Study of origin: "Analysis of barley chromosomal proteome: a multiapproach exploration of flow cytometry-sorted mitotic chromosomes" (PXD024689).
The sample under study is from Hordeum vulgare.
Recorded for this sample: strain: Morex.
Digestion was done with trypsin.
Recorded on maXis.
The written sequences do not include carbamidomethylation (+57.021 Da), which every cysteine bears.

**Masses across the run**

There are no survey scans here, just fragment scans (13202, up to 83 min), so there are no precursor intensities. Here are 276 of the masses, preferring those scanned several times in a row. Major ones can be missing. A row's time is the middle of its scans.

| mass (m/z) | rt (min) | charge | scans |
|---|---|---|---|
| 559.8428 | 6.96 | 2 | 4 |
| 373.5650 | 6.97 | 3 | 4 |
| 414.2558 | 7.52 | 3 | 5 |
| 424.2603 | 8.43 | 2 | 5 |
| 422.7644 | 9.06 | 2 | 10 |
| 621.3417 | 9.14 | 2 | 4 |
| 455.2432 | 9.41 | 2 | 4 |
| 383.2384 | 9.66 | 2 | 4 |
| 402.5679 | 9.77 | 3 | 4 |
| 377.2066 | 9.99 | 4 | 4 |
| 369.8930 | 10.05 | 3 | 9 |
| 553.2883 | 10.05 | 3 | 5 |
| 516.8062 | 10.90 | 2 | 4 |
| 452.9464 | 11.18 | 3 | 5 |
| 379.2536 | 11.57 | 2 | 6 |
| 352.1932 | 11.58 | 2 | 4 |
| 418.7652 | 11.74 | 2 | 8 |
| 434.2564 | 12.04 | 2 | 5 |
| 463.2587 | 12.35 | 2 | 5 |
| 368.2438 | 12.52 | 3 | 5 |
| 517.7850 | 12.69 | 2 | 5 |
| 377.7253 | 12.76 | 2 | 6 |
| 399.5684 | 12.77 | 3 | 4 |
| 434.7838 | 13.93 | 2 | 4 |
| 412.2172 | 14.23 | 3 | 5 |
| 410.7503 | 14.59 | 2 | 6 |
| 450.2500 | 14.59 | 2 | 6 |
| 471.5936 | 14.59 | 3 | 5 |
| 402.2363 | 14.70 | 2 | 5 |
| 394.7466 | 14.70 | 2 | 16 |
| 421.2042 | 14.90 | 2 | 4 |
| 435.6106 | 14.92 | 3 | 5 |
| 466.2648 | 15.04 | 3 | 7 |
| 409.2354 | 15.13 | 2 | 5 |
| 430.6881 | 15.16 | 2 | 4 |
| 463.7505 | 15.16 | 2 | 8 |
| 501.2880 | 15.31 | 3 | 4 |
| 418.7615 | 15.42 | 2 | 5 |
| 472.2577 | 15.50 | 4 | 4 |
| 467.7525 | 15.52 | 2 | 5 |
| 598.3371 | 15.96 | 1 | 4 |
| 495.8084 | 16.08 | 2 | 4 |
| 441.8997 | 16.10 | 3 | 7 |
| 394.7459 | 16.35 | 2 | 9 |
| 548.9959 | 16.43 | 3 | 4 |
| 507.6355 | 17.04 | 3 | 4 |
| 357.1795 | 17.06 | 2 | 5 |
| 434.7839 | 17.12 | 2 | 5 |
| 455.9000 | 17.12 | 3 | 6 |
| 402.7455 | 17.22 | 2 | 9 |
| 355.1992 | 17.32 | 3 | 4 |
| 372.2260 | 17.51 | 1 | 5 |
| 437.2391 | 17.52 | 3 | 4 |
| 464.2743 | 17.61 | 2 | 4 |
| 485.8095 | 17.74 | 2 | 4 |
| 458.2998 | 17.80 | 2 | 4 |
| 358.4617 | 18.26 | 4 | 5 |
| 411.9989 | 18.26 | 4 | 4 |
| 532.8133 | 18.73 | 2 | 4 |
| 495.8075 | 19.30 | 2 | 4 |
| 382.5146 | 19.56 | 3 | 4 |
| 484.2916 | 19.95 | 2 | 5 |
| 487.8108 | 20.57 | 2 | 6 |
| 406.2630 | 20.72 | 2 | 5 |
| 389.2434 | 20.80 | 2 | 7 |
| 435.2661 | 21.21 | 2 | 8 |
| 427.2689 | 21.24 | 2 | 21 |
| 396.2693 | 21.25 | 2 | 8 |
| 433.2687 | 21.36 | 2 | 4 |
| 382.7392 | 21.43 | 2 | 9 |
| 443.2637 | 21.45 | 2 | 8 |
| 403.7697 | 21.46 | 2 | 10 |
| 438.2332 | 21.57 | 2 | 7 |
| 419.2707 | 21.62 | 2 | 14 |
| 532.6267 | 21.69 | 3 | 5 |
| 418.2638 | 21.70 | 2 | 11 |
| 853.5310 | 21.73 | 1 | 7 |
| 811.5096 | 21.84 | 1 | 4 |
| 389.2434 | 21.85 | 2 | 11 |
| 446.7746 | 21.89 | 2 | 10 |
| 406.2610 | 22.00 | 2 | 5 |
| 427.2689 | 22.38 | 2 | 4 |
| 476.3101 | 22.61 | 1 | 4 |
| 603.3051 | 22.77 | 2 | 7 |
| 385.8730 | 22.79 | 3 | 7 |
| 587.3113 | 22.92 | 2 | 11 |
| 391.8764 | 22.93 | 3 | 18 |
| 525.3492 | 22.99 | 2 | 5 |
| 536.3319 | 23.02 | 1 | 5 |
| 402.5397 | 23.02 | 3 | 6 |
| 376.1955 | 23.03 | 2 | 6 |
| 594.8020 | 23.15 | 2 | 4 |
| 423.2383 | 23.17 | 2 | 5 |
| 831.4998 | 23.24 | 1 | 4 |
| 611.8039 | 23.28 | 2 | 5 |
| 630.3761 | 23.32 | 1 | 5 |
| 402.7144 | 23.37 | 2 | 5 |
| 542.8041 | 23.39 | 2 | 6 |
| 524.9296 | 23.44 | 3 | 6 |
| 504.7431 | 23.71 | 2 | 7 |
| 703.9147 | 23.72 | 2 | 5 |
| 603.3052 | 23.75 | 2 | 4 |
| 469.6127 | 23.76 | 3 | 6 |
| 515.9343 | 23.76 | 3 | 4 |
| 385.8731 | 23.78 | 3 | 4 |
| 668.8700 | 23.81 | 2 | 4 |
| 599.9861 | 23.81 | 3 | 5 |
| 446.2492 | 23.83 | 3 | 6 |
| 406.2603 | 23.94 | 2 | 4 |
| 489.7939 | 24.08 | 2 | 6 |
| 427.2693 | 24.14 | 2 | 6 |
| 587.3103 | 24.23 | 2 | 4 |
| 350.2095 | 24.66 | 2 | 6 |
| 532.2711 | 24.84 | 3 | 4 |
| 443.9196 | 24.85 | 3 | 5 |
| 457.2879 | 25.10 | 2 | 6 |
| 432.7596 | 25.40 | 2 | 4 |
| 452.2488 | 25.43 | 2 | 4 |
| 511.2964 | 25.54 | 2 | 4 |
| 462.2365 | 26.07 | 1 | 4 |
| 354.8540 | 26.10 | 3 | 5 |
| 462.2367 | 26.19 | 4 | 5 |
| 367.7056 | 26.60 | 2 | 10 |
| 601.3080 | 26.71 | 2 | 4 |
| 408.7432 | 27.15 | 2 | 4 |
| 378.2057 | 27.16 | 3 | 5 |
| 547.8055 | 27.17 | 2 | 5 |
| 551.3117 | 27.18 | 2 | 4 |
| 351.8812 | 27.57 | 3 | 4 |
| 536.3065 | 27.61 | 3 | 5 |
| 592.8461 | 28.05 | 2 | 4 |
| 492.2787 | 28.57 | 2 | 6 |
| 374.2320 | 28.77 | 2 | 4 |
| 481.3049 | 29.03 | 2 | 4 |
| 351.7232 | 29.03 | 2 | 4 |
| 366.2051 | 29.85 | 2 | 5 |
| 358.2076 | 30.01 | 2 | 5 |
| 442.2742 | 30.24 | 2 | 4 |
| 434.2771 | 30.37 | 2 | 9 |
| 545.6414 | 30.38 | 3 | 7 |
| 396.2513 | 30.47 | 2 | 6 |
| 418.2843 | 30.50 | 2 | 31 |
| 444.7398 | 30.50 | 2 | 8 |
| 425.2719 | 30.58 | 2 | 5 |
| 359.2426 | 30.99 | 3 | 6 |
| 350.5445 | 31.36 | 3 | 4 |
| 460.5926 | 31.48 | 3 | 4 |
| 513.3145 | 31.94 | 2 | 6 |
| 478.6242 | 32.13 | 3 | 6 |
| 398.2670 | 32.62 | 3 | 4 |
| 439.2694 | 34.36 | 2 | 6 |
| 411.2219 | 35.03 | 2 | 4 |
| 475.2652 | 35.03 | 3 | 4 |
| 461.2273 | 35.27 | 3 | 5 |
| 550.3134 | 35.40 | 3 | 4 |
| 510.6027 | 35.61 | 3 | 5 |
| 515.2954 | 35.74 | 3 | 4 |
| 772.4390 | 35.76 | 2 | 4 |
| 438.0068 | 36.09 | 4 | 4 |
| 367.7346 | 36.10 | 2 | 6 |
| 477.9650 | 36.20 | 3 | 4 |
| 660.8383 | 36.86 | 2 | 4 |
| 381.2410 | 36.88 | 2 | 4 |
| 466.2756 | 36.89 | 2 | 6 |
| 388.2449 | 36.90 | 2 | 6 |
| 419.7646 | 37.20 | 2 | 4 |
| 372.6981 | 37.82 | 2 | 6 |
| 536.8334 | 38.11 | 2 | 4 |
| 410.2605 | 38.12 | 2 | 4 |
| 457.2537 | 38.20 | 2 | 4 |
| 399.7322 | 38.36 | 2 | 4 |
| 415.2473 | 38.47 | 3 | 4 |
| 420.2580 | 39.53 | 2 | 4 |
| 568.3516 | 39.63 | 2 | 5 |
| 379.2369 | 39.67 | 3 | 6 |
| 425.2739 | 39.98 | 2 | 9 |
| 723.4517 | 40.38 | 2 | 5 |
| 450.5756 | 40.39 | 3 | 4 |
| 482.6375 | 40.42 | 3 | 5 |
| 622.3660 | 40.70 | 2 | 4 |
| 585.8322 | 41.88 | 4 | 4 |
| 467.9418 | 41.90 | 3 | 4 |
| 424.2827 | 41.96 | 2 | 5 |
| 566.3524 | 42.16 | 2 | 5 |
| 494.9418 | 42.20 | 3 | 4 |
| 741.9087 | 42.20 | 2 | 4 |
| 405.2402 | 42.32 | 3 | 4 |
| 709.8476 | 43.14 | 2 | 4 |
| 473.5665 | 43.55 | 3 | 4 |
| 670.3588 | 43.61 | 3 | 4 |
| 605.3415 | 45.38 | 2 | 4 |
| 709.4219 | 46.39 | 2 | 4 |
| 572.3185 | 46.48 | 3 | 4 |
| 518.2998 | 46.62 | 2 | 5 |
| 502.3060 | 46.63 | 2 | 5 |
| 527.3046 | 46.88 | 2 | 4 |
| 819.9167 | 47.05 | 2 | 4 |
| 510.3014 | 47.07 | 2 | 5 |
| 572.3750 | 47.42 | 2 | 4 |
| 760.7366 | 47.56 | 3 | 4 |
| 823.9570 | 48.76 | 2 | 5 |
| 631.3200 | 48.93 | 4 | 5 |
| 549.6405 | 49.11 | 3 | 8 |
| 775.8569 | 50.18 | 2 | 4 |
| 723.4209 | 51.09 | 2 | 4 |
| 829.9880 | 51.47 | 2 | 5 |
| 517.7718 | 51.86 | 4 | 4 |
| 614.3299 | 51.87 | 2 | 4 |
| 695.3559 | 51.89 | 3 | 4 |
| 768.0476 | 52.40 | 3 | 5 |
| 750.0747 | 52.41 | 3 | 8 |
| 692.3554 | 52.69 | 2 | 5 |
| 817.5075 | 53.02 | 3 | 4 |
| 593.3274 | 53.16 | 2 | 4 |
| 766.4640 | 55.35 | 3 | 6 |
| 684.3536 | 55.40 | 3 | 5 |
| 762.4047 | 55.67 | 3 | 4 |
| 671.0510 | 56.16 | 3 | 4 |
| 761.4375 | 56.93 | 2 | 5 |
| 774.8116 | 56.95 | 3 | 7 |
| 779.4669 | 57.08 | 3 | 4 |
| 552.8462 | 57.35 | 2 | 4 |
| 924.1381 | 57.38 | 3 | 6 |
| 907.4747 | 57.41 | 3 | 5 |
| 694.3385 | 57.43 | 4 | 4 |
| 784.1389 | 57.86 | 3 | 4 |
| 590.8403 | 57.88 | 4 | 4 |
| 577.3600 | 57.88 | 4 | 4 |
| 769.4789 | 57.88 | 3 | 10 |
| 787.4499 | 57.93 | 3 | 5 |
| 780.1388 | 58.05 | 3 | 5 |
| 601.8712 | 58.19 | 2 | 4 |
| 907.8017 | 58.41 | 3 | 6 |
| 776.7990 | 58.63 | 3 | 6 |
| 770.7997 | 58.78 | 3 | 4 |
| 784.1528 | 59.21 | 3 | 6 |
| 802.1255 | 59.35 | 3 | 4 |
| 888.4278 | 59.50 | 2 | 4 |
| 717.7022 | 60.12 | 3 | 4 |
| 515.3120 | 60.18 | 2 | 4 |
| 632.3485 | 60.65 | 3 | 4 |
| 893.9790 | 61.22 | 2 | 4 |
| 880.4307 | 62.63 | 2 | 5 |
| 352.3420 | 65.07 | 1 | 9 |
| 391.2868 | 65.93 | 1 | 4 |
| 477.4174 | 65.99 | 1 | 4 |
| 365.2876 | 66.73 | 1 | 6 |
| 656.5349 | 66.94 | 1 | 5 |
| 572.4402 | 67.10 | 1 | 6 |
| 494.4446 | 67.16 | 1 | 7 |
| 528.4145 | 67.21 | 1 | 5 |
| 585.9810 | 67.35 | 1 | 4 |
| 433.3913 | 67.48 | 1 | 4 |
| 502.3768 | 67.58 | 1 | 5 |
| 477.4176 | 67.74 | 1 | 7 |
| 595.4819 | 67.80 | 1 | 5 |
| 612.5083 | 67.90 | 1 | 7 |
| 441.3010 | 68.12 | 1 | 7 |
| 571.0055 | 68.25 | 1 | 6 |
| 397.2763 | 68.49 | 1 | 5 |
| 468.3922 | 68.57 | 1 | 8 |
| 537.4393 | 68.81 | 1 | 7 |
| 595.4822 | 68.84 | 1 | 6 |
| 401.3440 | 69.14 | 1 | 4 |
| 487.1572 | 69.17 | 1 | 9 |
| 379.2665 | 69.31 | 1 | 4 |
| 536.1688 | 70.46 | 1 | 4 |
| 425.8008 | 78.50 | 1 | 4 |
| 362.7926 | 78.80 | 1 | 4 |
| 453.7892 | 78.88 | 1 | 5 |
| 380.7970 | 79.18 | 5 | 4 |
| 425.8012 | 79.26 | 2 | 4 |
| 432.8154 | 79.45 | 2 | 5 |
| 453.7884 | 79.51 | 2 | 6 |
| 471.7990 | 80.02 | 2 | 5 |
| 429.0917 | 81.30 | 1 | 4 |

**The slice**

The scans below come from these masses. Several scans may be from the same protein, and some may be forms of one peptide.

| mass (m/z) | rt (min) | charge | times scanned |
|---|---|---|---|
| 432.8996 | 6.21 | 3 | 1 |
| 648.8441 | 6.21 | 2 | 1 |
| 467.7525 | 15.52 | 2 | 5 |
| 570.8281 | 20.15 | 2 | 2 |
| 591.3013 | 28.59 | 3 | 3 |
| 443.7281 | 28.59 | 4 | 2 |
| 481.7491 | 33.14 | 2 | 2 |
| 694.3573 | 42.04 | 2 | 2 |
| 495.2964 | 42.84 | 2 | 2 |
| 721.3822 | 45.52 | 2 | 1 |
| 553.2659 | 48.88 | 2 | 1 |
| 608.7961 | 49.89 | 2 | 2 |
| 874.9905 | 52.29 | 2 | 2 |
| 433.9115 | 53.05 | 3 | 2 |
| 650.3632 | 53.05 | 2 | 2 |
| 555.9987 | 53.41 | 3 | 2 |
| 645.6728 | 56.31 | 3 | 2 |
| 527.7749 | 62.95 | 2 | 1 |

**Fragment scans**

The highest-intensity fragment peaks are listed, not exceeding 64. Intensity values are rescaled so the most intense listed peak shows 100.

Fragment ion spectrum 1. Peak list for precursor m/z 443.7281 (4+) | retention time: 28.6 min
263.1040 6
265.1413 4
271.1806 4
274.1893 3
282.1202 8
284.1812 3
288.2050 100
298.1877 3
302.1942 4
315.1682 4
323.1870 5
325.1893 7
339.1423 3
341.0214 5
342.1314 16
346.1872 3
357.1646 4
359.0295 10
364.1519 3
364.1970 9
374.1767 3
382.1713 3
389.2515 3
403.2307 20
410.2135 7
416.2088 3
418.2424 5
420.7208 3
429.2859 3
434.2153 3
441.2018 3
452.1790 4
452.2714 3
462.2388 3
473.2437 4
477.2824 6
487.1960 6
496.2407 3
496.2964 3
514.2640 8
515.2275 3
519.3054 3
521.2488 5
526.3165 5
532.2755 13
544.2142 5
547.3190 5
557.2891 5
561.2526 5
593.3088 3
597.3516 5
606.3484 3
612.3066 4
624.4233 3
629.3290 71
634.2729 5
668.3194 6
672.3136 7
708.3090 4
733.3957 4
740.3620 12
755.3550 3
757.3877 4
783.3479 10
Candidate: FDFSHGKPVQPEDLR
Confidence: very strong, 99%
Protein: Alanine--tRNA ligase (LOC123448252, A0A8I6XNS1)
Fragment ions:
| m/z | ion |
|---|---|
| 288.2050 | y2 |
| 403.2307 | y3 |
| 532.2755 | y4 |
| 629.3290 | y5 |
| 315.1682 | y5 2+ |
| 757.3877 | y6 |
| 263.1040 | b2 |
| 271.1806 | y2-NH3 |
| 514.2640 | y4-H2O |
| 612.3066 | y5-NH3 |
| 740.3620 | y6-NH3 |
| 282.1202 | internal SHG |
| 323.1870 | internal HGK |
| 325.1893 | internal PVQ |
| 342.1314 | internal PED |
| 487.1960 | internal DFSH |

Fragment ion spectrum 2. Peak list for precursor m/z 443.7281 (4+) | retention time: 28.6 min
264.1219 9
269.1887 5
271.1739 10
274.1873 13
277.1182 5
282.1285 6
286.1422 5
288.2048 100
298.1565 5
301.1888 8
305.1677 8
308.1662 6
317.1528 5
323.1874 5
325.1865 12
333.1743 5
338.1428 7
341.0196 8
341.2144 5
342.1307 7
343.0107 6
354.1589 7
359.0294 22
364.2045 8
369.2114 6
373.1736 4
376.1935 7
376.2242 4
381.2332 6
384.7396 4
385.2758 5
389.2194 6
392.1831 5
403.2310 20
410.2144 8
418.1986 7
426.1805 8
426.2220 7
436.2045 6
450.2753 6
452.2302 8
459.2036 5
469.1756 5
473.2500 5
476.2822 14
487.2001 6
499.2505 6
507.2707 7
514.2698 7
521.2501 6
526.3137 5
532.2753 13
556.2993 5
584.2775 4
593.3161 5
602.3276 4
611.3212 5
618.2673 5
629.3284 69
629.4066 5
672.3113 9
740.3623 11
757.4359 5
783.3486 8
The same precursor as scan 1 and at about the same time. Recurring here: scan 1's y2, y3, y4 and y5.
Candidate: FDFSHGKPVQPEDLR
Confidence: strong, 90%
Protein: Alanine--tRNA ligase (LOC123448252, A0A8I6XNS1)
Fragment ions:
| m/z | ion |
|---|---|
| 288.2048 | y2 |
| 403.2310 | y3 |
| 532.2753 | y4 |
| 629.3284 | y5 |
| 271.1739 | y2-NH3 |
| 514.2698 | y4-H2O |
| 611.3212 | y5-H2O |
| 740.3623 | y6-NH3 |
| 499.2505 | b9-H2O 2+ |
| 325.1865 | internal PVQ |
| 342.1307 | internal PED |
| 410.2144 | internal SHGK |

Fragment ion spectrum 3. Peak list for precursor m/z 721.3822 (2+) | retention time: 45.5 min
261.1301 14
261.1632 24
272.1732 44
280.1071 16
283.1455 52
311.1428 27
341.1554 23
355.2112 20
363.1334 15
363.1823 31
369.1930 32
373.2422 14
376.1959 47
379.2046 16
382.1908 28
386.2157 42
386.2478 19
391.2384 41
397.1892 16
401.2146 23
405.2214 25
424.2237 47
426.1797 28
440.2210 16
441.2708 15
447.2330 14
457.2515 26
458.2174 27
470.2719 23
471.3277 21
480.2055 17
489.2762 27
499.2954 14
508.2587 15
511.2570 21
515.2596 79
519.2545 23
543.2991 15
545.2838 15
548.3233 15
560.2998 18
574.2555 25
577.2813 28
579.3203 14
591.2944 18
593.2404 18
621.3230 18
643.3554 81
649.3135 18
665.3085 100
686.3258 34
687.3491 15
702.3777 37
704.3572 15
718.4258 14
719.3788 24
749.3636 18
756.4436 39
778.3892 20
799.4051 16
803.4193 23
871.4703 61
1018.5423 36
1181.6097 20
Candidate: LFYFDLKENPR
Confidence: very strong, 99%
Protein: Predicted protein (LOC123443424, F2D294)
Fragment ions:
| m/z | ion |
|---|---|
| 272.1732 | y2 |
| 386.2157 | y3 |
| 515.2596 | y4 |
| 643.3554 | y5 |
| 756.4436 | y6 |
| 871.4703 | y7 |
| 1018.5423 | y8 |
| 1181.6097 | y9 |
| 591.2944 | y9 2+ |
| 261.1632 | b2 |
| 424.2237 | b3 |
| 686.3258 | b5 |
| 799.4051 | b6 |
| 369.1930 | y3-NH3 |
| 577.2813 | b9-NH3 2+ |

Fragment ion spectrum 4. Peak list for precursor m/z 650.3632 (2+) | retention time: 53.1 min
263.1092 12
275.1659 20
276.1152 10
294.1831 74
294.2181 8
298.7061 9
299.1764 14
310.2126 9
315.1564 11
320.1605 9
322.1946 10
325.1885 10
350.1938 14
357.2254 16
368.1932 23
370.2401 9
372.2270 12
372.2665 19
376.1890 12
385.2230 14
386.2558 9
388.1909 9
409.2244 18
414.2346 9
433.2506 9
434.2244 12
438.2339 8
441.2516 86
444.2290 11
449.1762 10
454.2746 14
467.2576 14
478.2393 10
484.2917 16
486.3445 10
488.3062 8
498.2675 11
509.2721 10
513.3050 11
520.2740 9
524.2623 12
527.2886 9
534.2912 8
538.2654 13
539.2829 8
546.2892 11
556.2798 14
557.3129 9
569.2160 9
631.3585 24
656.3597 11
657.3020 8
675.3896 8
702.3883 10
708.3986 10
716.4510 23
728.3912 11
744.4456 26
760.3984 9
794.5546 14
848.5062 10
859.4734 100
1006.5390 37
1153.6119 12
Candidate: VREVFIDFFK
Confidence: very strong, 99%
Protein: Alanine--tRNA ligase (LOC123448252, A0A8I6XNS1)
Fragment ions:
| m/z | ion |
|---|---|
| 294.1831 | y2 |
| 441.2516 | y3 |
| 556.2798 | y4 |
| 385.2230 | b3 |
| 484.2917 | b4 |
| 631.3585 | b5 |
| 744.4456 | b6 |
| 859.4734 | b7 |
| 1006.5390 | b8 |
| 1153.6119 | b9 |
| 538.2654 | y4-H2O |
| 368.1932 | b3-NH3 |
| 357.2254 | a3 |
| 716.4510 | a6 |
| 376.1890 | internal EVF |

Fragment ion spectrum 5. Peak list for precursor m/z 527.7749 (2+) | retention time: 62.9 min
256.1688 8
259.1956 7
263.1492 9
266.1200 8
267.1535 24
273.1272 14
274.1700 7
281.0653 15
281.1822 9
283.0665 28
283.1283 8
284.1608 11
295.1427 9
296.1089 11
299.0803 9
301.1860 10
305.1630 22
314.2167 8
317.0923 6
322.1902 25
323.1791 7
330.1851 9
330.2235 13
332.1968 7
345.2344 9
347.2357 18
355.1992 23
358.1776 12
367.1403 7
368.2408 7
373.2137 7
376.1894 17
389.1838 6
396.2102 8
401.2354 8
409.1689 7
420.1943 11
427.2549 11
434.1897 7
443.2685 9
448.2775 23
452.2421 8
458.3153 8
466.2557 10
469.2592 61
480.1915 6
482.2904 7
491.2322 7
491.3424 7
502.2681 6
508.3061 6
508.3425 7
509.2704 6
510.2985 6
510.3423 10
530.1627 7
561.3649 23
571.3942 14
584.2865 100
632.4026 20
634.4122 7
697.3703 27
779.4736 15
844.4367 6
Candidate: (pyro)-QVFIDFFR
Confidence: very strong, 99%
Protein: a variant or close relative of Alanine--tRNA ligase (LOC123448252, A0A8I6XNS1)
Fragment ions:
| m/z | ion |
|---|---|
| 322.1902 | y2 |
| 469.2592 | y3 |
| 584.2865 | y4 |
| 697.3703 | y5 |
| 844.4367 | y6 |
| 358.1776 | b3 |
| 305.1630 | y2-NH3 |
| 330.1851 | a3 |
| 376.1894 | internal FID |

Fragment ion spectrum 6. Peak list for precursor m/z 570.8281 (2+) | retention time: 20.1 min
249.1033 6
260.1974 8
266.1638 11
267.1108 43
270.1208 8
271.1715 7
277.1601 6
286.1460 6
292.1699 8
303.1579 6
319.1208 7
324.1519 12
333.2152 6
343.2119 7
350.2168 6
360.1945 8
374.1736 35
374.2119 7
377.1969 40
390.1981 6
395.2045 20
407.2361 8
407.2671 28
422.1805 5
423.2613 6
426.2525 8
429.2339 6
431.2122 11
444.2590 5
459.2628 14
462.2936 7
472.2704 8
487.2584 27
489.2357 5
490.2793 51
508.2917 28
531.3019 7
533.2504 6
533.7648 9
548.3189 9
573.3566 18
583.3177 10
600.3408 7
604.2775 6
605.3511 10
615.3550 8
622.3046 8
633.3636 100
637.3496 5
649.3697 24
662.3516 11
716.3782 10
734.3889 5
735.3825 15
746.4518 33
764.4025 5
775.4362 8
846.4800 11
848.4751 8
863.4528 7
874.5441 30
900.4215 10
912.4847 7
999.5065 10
Candidate: EHKLPEFIK
Confidence: very strong, 99%
Protein: glutathione transferase (LOC123447282, F2E168)
Fragment ions:
| m/z | ion |
|---|---|
| 260.1974 | y2 |
| 407.2671 | y3 |
| 633.3636 | y5 |
| 746.4518 | y6 |
| 874.5441 | y7 |
| 267.1108 | b2 |
| 395.2045 | b3 |
| 508.2917 | b4 |
| 605.3511 | b5 |
| 734.3889 | b6 |
| 615.3550 | y5-H2O |
| 249.1033 | b2-H2O |
| 377.1969 | b3-H2O |
| 490.2793 | b4-H2O |
| 716.3782 | b6-H2O |
| 863.4528 | b7-H2O |
| 266.1638 | internal HK |
| 374.1736 | internal PEF |
| 487.2584 | internal LPEF |

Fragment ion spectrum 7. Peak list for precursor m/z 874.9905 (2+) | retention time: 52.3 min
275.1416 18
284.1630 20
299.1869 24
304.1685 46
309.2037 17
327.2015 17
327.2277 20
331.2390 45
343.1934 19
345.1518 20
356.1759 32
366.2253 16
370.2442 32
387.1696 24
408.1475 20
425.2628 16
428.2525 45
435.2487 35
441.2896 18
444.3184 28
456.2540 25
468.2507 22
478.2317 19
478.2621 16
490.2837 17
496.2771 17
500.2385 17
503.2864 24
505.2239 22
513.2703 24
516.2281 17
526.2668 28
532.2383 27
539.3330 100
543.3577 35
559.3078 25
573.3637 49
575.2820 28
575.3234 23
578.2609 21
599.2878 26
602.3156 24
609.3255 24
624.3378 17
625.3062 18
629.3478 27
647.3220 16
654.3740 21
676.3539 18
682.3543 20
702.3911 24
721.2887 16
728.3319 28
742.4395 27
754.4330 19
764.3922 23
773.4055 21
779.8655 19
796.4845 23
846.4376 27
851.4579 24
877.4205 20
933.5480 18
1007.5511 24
Candidate: KLQQMLGVYDEILAK
Confidence: very strong, 99%
Protein: glutathione transferase (LOC123447282, F2E168)
Fragment ions:
| m/z | ion |
|---|---|
| 331.2390 | y3 |
| 444.3184 | y4 |
| 573.3637 | y5 |
| 851.4579 | y7 |
| 1007.5511 | y9 |
| 370.2442 | b3 |
| 629.3478 | b5 |
| 742.4395 | b6 |

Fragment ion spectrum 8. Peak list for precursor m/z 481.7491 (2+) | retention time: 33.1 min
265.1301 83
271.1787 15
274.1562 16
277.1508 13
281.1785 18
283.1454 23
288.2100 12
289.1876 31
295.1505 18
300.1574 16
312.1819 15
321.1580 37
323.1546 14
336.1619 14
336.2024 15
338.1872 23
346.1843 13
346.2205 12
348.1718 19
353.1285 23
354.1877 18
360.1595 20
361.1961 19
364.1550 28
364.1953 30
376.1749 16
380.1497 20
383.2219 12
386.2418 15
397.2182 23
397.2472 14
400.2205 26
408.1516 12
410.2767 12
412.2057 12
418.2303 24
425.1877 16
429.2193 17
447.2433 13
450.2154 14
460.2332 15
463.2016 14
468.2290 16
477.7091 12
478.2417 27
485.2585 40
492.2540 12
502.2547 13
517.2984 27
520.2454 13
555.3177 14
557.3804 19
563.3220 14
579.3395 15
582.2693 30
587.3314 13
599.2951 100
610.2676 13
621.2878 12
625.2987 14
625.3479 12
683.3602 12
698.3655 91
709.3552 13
Candidate: (fo)-VHVNFYR
Confidence: strong, 85%
Protein: 30S ribosomal protein S4, chloroplastic (F2D702)
Fragment ions:
| m/z | ion |
|---|---|
| 338.1872 | y2 |
| 485.2585 | y3 |
| 599.2951 | y4 |
| 698.3655 | y5 |
| 265.1301 | b2 |
| 364.1953 | b3 |
| 478.2417 | b4 |
| 625.2987 | b5 |
| 321.1580 | y2-NH3 |
| 468.2290 | y3-NH3 |
| 582.2693 | y4-NH3 |
| 346.1843 | b3-H2O |
| 460.2332 | b4-H2O |
| 336.2024 | a3 |

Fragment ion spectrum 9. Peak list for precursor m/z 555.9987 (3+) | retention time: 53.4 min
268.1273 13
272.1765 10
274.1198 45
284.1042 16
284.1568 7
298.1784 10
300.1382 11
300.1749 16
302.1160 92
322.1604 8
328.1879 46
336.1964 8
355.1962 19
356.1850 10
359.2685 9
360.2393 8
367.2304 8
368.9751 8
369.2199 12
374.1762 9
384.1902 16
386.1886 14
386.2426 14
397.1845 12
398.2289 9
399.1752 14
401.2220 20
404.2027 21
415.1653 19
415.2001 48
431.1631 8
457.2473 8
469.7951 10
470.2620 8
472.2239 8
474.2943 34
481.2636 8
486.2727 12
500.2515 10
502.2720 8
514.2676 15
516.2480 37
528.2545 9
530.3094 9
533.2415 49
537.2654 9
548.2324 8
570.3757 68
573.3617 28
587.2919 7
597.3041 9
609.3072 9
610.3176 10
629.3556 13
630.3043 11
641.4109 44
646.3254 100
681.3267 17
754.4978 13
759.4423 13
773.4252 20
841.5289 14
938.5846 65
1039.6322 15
Candidate: VLDWLTPSIAPLKGR
Confidence: very strong, 99%
Protein: Alanine--tRNA ligase (LOC123448252, A0A8I6XNS1)
Fragment ions:
| m/z | ion |
|---|---|
| 360.2393 | y3 |
| 570.3757 | y5 |
| 641.4109 | y6 |
| 754.4978 | y7 |
| 841.5289 | y8 |
| 938.5846 | y9 |
| 469.7951 | y9 2+ |
| 1039.6322 | y10 |
| 328.1879 | b3 |
| 514.2676 | b4 |
| 486.2727 | a4 |
| 298.1784 | internal PSI |
| 401.2220 | internal WLT |
| 415.2001 | internal LDW |
| 516.2480 | internal DWLT |

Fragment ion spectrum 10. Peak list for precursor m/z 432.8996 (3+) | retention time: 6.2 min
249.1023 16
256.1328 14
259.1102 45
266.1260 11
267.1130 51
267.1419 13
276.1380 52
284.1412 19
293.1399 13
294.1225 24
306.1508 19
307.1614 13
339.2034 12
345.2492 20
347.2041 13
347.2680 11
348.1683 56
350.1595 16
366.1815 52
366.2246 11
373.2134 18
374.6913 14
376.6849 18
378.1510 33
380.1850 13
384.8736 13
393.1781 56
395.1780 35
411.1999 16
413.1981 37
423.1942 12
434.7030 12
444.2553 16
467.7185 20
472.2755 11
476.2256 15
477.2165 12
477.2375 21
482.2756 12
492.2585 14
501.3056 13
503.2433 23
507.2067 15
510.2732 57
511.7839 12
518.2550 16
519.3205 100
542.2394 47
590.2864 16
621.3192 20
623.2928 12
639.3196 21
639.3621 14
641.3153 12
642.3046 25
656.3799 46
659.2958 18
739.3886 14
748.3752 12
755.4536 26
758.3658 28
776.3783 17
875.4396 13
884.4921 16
Candidate: FQHEVHSSVVK
Confidence: very strong, 99%
Protein: Alanine--tRNA ligase (LOC123448252, A0A8I6XNS1)
Fragment ions:
| m/z | ion |
|---|---|
| 345.2492 | y3 |
| 519.3205 | y5 |
| 656.3799 | y6 |
| 755.4536 | y7 |
| 884.4921 | y8 |
| 276.1380 | b2 |
| 413.1981 | b3 |
| 542.2394 | b4 |
| 641.3153 | b5 |
| 501.3056 | y5-H2O |
| 639.3621 | y6-NH3 |
| 259.1102 | b2-NH3 |
| 623.2928 | b5-H2O |
| 467.7185 | b8-H2O 2+ |
| 348.1683 | internal HEV-H2O |
| 366.1815 | internal HEV |
| 373.2134 | internal SSVV |
| 503.2433 | internal HEVH |

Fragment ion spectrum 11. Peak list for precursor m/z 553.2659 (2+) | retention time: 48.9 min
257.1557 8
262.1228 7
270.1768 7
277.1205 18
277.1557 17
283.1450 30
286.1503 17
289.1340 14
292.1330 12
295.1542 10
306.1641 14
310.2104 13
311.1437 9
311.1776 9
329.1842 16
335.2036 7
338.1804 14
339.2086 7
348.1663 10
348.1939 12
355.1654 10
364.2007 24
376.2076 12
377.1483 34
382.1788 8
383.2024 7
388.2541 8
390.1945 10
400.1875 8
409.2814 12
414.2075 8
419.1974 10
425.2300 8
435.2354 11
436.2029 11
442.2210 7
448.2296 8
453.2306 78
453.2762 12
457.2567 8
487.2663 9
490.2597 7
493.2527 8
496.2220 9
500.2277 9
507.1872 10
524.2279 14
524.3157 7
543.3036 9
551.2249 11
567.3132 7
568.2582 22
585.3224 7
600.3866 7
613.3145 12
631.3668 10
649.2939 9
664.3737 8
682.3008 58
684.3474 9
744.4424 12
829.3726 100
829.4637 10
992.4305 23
Candidate: LYFNDFMR
Confidence: very strong, 99%
Protein: Hydroxymethylglutaryl-CoA synthase (LOC123407244, A0A8I6YMD8)
Fragment ions:
| m/z | ion |
|---|---|
| 306.1641 | y2 |
| 453.2306 | y3 |
| 568.2582 | y4 |
| 682.3008 | y5 |
| 829.3726 | y6 |
| 992.4305 | y7 |
| 277.1557 | b2 |
| 289.1340 | y2-NH3 |
| 436.2029 | y3-NH3 |
| 551.2249 | y4-NH3 |
| 377.1483 | internal FND |

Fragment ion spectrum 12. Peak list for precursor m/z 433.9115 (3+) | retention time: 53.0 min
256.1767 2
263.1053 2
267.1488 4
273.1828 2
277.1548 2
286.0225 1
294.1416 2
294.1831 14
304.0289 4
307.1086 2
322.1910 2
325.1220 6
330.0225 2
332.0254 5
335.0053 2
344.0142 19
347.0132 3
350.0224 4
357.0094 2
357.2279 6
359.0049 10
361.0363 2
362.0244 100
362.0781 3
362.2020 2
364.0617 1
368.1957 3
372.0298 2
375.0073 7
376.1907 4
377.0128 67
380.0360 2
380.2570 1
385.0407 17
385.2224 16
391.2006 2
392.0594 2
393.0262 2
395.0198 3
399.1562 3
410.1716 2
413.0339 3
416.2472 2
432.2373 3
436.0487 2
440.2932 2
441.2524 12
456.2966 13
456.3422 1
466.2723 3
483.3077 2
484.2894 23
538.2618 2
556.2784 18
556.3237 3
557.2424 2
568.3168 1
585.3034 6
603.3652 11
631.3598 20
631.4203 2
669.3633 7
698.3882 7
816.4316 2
The same neutral mass as scan 4, at another charge and at about the same time. Shared peaks include scan 4's b3, b4, b5, y2, y3 and y4.
Candidate: VREVFIDFFK
Confidence: very strong, 99%
Protein: Alanine--tRNA ligase (LOC123448252, A0A8I6XNS1)
Fragment ions:
| m/z | ion |
|---|---|
| 294.1831 | y2 |
| 441.2524 | y3 |
| 556.2784 | y4 |
| 669.3633 | y5 |
| 816.4316 | y6 |
| 256.1767 | b2 |
| 385.2224 | b3 |
| 484.2894 | b4 |
| 631.3598 | b5 |
| 277.1548 | y2-NH3 |
| 538.2618 | y4-H2O |
| 368.1957 | b3-NH3 |
| 357.2279 | a3 |
| 456.2966 | a4 |
| 603.3652 | a5 |
| 376.1907 | internal EVF |
| 410.1716 | internal DFF |

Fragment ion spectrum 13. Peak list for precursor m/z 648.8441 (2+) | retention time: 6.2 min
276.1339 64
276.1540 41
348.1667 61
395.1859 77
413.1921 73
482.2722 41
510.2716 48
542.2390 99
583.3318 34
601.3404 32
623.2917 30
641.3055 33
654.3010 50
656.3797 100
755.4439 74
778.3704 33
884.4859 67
The same neutral mass as scan 10, at another charge and at about the same time. Recurring here: scan 10's b2, b3, b4, b5, y6, y7 and y8.
Candidate: FQHEVHSSVVK
Confidence: very strong, 99%
Protein: Alanine--tRNA ligase (LOC123448252, A0A8I6XNS1)
Fragment ions:
| m/z | ion |
|---|---|
| 656.3797 | y6 |
| 755.4439 | y7 |
| 884.4859 | y8 |
| 276.1339 | b2 |
| 413.1921 | b3 |
| 542.2390 | b4 |
| 641.3055 | b5 |
| 778.3704 | b6 |
| 395.1859 | b3-H2O |
| 623.2917 | b5-H2O |

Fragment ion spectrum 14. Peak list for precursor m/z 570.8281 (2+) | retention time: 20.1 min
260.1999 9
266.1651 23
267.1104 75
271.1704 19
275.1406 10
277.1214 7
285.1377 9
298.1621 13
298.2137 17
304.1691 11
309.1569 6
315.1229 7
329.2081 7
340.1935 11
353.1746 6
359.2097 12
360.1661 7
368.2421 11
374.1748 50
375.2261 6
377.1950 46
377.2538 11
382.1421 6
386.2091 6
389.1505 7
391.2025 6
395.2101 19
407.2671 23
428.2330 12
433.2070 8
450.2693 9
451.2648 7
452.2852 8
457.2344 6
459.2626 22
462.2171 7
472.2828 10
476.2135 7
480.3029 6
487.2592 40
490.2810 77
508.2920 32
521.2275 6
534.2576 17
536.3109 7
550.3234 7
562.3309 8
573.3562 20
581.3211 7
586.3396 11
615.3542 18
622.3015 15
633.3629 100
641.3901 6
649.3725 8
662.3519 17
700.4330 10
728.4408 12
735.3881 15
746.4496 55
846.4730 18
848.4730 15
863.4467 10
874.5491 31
The same precursor as scan 6 and at about the same time. Recurring here: that scan's b2, b3, b4, y2, y3, y5, y6 and y7.
Candidate: EHKLPEFIK
Confidence: very strong, 99%
Protein: glutathione transferase (LOC123447282, F2E168)
Fragment ions:
| m/z | ion |
|---|---|
| 260.1999 | y2 |
| 407.2671 | y3 |
| 536.3109 | y4 |
| 633.3629 | y5 |
| 746.4496 | y6 |
| 874.5491 | y7 |
| 267.1104 | b2 |
| 395.2101 | b3 |
| 508.2920 | b4 |
| 615.3542 | y5-H2O |
| 728.4408 | y6-H2O |
| 377.1950 | b3-H2O |
| 490.2810 | b4-H2O |
| 863.4467 | b7-H2O |
| 266.1651 | internal HK |
| 277.1214 | internal EF |
| 374.1748 | internal PEF |
| 487.2592 | internal LPEF |

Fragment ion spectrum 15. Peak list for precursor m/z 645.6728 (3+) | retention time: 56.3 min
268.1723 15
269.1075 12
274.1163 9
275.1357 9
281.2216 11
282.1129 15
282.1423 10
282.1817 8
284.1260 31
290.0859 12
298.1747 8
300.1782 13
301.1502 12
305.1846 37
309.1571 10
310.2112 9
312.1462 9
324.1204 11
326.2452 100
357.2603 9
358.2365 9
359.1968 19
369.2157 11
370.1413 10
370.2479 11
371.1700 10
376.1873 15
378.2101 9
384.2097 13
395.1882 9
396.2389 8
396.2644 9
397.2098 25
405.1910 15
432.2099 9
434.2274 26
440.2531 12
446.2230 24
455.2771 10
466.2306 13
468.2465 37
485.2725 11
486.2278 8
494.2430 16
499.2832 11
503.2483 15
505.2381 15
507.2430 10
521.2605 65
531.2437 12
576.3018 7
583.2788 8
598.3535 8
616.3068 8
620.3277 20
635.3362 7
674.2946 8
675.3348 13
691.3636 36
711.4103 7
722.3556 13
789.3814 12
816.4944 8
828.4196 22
Candidate: no reliable match

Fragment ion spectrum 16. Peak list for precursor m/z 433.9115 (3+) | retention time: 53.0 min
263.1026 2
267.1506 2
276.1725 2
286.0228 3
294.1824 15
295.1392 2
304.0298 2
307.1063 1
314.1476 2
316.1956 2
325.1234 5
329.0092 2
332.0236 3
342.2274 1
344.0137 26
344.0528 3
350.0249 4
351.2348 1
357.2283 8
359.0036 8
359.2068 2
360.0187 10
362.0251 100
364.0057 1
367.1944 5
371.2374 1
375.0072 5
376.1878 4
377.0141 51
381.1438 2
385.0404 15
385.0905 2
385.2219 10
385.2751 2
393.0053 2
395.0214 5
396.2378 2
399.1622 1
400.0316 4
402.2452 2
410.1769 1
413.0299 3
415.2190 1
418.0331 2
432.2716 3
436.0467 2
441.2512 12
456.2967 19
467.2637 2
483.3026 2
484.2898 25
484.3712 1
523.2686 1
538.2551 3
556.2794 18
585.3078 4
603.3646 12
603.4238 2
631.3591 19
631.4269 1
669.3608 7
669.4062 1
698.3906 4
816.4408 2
The same precursor as scan 12 and at about the same time. The peaks in common include scan 12's b3, b4, b5, y2, y3, y4 and y5.
Candidate: VREVFIDFFK
Confidence: very strong, 99%
Protein: Alanine--tRNA ligase (LOC123448252, A0A8I6XNS1)
Fragment ions:
| m/z | ion |
|---|---|
| 294.1824 | y2 |
| 441.2512 | y3 |
| 556.2794 | y4 |
| 669.3608 | y5 |
| 385.2219 | b3 |
| 484.2898 | b4 |
| 631.3591 | b5 |
| 276.1725 | y2-H2O |
| 467.2637 | b4-NH3 |
| 357.2283 | a3 |
| 456.2967 | a4 |
| 603.3646 | a5 |
| 376.1878 | internal EVF |

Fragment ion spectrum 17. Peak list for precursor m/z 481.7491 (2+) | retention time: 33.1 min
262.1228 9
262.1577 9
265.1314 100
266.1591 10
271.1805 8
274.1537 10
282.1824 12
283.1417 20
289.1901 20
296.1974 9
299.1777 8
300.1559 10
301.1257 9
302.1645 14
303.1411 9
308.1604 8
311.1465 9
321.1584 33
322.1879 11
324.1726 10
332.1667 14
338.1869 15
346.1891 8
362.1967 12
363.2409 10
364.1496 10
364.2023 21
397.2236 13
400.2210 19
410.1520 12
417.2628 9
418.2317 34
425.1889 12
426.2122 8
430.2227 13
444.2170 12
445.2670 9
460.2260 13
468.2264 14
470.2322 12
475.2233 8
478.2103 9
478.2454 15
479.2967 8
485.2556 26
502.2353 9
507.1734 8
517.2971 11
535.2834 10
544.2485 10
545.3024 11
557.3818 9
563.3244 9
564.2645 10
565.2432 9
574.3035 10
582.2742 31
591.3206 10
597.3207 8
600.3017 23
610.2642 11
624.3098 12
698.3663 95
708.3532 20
Same precursor as scan 8 and at about the same time. The peaks in common include scan 8's b2, b3, b4, y2, y3 and y5.
Candidate: (fo)-VHVNFYR
Confidence: strong, 85%
Protein: 30S ribosomal protein S4, chloroplastic (F2D702)
Fragment ions:
| m/z | ion |
|---|---|
| 338.1869 | y2 |
| 485.2556 | y3 |
| 300.1559 | y4 2+ |
| 698.3663 | y5 |
| 265.1314 | b2 |
| 364.2023 | b3 |
| 478.2454 | b4 |
| 321.1584 | y2-NH3 |
| 468.2264 | y3-NH3 |
| 582.2742 | y4-NH3 |
| 346.1891 | b3-H2O |
| 460.2260 | b4-H2O |
| 425.1889 | internal NFY |

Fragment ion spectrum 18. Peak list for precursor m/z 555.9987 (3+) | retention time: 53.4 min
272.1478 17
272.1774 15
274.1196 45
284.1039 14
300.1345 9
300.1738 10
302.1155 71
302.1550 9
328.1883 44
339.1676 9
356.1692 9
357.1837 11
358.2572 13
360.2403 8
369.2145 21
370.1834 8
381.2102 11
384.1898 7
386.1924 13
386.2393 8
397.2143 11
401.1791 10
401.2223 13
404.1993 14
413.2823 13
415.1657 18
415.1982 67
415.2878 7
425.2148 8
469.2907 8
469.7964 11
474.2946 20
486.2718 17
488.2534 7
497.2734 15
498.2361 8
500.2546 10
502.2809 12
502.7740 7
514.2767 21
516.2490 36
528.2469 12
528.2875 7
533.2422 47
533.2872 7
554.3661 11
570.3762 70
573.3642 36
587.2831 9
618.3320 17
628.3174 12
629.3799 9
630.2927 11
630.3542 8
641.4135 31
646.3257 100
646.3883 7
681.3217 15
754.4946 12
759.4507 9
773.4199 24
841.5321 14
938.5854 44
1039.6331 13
Same precursor as scan 9 and at about the same time. Shared peaks include that scan's y3, y5, y6, y7, y8, y9, y9 2+ and y10.
Candidate: VLDWLTPSIAPLKGR
Confidence: very strong, 99%
Protein: Alanine--tRNA ligase (LOC123448252, A0A8I6XNS1)
Fragment ions:
| m/z | ion |
|---|---|
| 360.2403 | y3 |
| 570.3762 | y5 |
| 641.4135 | y6 |
| 754.4946 | y7 |
| 841.5321 | y8 |
| 938.5854 | y9 |
| 469.7964 | y9 2+ |
| 1039.6331 | y10 |
| 328.1883 | b3 |
| 369.2145 | internal PSIA |
| 401.2223 | internal WLT |
| 415.1982 | internal LDW |
| 516.2490 | internal DWLT |
| 528.2875 | internal LDWL |

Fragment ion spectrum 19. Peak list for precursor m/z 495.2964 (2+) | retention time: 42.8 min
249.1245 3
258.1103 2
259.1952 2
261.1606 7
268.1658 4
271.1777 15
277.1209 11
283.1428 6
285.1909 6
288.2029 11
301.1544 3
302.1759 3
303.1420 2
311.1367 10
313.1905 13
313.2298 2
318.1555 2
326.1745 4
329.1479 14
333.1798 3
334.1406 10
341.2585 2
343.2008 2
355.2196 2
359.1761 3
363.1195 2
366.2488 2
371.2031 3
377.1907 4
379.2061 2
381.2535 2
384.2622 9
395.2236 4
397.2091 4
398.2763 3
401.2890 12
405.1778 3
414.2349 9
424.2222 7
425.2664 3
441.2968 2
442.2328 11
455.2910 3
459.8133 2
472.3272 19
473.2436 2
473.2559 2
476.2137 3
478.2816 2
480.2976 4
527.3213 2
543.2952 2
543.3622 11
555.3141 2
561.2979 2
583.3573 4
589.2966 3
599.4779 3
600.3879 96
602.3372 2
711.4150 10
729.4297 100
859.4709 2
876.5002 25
Candidate: IFEGAALLR
Confidence: very strong, 99%
Protein: 30S ribosomal protein S4, chloroplastic (F2D702)
Fragment ions:
| m/z | ion |
|---|---|
| 288.2029 | y2 |
| 401.2890 | y3 |
| 472.3272 | y4 |
| 543.3622 | y5 |
| 600.3879 | y6 |
| 729.4297 | y7 |
| 876.5002 | y8 |
| 261.1606 | b2 |
| 589.2966 | b6 |
| 271.1777 | y2-NH3 |
| 384.2622 | y3-NH3 |
| 583.3573 | y6-NH3 |
| 711.4150 | y7-H2O |
| 859.4709 | y8-NH3 |
| 249.1245 | internal FE-CO |
| 258.1103 | internal EGA |
| 277.1209 | internal FE |
| 313.1905 | internal GAAL |
| 329.1479 | internal EGAA |
| 334.1406 | internal FEG |
| 405.1778 | internal FEGA |

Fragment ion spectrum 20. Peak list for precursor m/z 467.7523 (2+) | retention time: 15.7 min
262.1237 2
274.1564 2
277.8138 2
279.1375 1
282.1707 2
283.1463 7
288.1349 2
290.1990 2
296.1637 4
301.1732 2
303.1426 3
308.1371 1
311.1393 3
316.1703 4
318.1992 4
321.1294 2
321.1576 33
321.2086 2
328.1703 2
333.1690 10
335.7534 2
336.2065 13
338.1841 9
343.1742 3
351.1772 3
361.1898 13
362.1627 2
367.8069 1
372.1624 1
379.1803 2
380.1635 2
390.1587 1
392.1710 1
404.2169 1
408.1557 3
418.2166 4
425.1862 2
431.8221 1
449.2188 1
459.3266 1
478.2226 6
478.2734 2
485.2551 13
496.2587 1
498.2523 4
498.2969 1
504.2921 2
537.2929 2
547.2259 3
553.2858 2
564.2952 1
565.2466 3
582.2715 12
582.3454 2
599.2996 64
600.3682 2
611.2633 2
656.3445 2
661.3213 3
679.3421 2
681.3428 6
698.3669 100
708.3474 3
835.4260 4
Relative to scan 8, the neutral mass is about 27.99 Da lighter. Shared peaks include scan 8's y2, y3, y4 and y5. Moved by the same mass: that scan's b3 to 336.2065.
Candidate: VHVNFYR
Confidence: very strong, 99%
Protein: 30S ribosomal protein S4, chloroplastic (F2D702)
Fragment ions:
| m/z | ion |
|---|---|
| 338.1841 | y2 |
| 485.2551 | y3 |
| 599.2996 | y4 |
| 698.3669 | y5 |
| 835.4260 | y6 |
| 418.2166 | y6 2+ |
| 336.2065 | b3 |
| 321.1576 | y2-NH3 |
| 582.2715 | y4-NH3 |
| 681.3428 | y5-NH3 |
| 318.1992 | b3-H2O |
| 283.1463 | internal FY-CO |
| 311.1393 | internal FY |
| 351.1772 | internal HVN |
| 361.1898 | internal VNF |
| 425.1862 | internal NFY |
| 498.2523 | internal HVNF |

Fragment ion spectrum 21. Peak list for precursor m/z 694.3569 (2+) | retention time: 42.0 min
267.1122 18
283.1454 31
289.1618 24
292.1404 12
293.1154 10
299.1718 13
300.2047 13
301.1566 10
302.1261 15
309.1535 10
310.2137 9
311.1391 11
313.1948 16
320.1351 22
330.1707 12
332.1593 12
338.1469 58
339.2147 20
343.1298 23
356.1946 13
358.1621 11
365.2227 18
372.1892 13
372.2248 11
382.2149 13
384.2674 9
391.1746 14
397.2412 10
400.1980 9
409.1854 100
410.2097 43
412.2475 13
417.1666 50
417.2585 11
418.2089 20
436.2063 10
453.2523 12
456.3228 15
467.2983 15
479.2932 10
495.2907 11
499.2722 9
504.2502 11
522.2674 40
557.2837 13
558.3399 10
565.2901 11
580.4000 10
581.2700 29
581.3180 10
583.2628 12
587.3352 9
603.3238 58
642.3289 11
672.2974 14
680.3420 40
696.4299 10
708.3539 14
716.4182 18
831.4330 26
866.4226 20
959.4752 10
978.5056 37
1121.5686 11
Candidate: VFYFDIGENKR
Confidence: very strong, 98%
Protein: Predicted protein (LOC123443424, F2D294)
Fragment ions:
| m/z | ion |
|---|---|
| 417.2585 | y3 |
| 603.3238 | y5 |
| 716.4182 | y6 |
| 831.4330 | y7 |
| 978.5056 | y8 |
| 410.2097 | b3 |
| 557.2837 | b4 |
| 672.2974 | b5 |
| 382.2149 | a3 |

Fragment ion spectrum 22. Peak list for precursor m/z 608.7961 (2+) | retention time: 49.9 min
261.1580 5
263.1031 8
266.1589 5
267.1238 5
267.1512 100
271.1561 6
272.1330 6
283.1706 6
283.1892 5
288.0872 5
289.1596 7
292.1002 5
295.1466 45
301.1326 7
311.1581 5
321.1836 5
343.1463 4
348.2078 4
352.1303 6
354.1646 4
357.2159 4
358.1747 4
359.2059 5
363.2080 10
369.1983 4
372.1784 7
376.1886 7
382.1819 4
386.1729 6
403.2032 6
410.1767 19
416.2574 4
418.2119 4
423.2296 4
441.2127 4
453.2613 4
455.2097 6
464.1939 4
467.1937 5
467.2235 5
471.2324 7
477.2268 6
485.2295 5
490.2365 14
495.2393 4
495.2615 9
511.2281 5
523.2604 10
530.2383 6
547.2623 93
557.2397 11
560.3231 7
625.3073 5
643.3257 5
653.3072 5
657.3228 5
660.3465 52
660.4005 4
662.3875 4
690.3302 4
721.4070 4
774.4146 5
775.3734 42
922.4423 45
Candidate: FFFDLGSNNR
Confidence: very strong, 99%
Protein: Predicted protein (LOC123443424, F2D294)
Fragment ions:
| m/z | ion |
|---|---|
| 289.1596 | y2 |
| 403.2032 | y3 |
| 490.2365 | y4 |
| 547.2623 | y5 |
| 660.3465 | y6 |
| 775.3734 | y7 |
| 922.4423 | y8 |
| 295.1466 | b2 |
| 557.2397 | b4 |
| 272.1330 | y2-NH3 |
| 386.1729 | y3-NH3 |
| 530.2383 | y5-NH3 |
| 643.3257 | y6-NH3 |
| 267.1512 | a2 |
| 263.1031 | internal FD |
| 376.1886 | internal FDL |
| 523.2604 | internal FFDL |

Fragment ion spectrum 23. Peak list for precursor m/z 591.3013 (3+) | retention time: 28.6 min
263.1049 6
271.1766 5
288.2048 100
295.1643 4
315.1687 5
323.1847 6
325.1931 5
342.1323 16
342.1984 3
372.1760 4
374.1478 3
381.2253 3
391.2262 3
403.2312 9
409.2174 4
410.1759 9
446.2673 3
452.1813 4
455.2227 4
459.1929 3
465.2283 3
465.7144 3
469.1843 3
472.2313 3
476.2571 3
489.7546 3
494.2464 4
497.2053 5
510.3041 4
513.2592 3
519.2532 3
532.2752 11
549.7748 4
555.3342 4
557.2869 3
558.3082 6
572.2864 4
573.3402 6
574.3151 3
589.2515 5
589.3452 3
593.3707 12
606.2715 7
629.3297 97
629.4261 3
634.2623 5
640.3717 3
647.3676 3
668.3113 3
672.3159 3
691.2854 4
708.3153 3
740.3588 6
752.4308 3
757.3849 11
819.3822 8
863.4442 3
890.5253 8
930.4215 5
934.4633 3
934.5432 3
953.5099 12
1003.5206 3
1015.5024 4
The same neutral mass as scan 1, at another charge and at about the same time. Shared peaks include that scan's b2, y2, y3, y4, y5, y5 2+ and y6.
Candidate: FDFSHGKPVQPEDLR
Confidence: very strong, 99%
Protein: Alanine--tRNA ligase (LOC123448252, A0A8I6XNS1)
Fragment ions:
| m/z | ion |
|---|---|
| 288.2048 | y2 |
| 403.2312 | y3 |
| 532.2752 | y4 |
| 629.3297 | y5 |
| 315.1687 | y5 2+ |
| 757.3849 | y6 |
| 953.5099 | y8 |
| 263.1049 | b2 |
| 410.1759 | b3 |
| 497.2053 | b4 |
| 634.2623 | b5 |
| 691.2854 | b6 |
| 819.3822 | b7 |
| 1015.5024 | b9 |
| 572.2864 | b10 2+ |
| 271.1766 | y2-NH3 |
| 740.3588 | y6-NH3 |
| 606.2715 | a5 |
| 323.1847 | internal HGK |
| 342.1323 | internal PED |

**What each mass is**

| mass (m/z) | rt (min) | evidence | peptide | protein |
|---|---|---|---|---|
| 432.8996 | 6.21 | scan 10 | FQHEVHSSVVK | Alanine--tRNA ligase (A0A8I6XNS1) |
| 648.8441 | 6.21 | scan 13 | FQHEVHSSVVK | Alanine--tRNA ligase (A0A8I6XNS1) |
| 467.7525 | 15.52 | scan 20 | VHVNFYR | 30S ribosomal protein S4, chloroplastic (F2D702) |
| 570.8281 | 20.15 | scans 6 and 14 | EHKLPEFIK | glutathione transferase (F2E168) |
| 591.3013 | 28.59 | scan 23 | FDFSHGKPVQPEDLR | Alanine--tRNA ligase (A0A8I6XNS1) |
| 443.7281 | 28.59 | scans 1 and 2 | FDFSHGKPVQPEDLR | Alanine--tRNA ligase (A0A8I6XNS1) |
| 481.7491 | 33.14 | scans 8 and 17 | (fo)-VHVNFYR | 30S ribosomal protein S4, chloroplastic (F2D702) |
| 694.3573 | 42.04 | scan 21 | VFYFDIGENKR | Predicted protein (F2D294) |
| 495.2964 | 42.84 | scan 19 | IFEGAALLR | 30S ribosomal protein S4, chloroplastic (F2D702) |
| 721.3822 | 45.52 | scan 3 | LFYFDLKENPR | Predicted protein (F2D294) |
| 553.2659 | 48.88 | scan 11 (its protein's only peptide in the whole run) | LYFNDFMR | Hydroxymethylglutaryl-CoA synthase (A0A8I6YMD8) (rests on one peptide) |
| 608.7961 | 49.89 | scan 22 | FFFDLGSNNR | Predicted protein (F2D294) |
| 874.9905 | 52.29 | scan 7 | KLQQMLGVYDEILAK | glutathione transferase (F2E168) |
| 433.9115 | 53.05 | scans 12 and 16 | VREVFIDFFK | Alanine--tRNA ligase (A0A8I6XNS1) |
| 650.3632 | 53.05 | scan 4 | VREVFIDFFK | Alanine--tRNA ligase (A0A8I6XNS1) |
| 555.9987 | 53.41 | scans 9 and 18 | VLDWLTPSIAPLKGR | Alanine--tRNA ligase (A0A8I6XNS1) |
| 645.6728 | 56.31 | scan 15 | unlabelled | - |
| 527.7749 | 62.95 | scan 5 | (pyro)-QVFIDFFR | a variant or close relative of Alanine--tRNA ligase (A0A8I6XNS1) |

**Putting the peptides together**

- Scans 1, 2, 4, 5, 9, 10, 12, 13, 16, 18 and 23: 5 peptides of Alanine--tRNA ligase (LOC123448252, A0A8I6XNS1) or of its close relatives.
- Scans 3, 21 and 22: 3 peptides of Predicted protein (LOC123443424, F2D294). These scans cover residues 49-59, 112-122 and 238-247 of its 305 residues.
- Scans 6, 7 and 14: 2 peptides of glutathione transferase (LOC123447282, F2E168). These scans cover residues 41-49 and 142-156 of its 223 residues.
- Scans 8, 17, 19 and 20: 2 peptides of 30S ribosomal protein S4, chloroplastic (F2D702). These scans cover residues 2-8 and 72-80 of its 195 residues.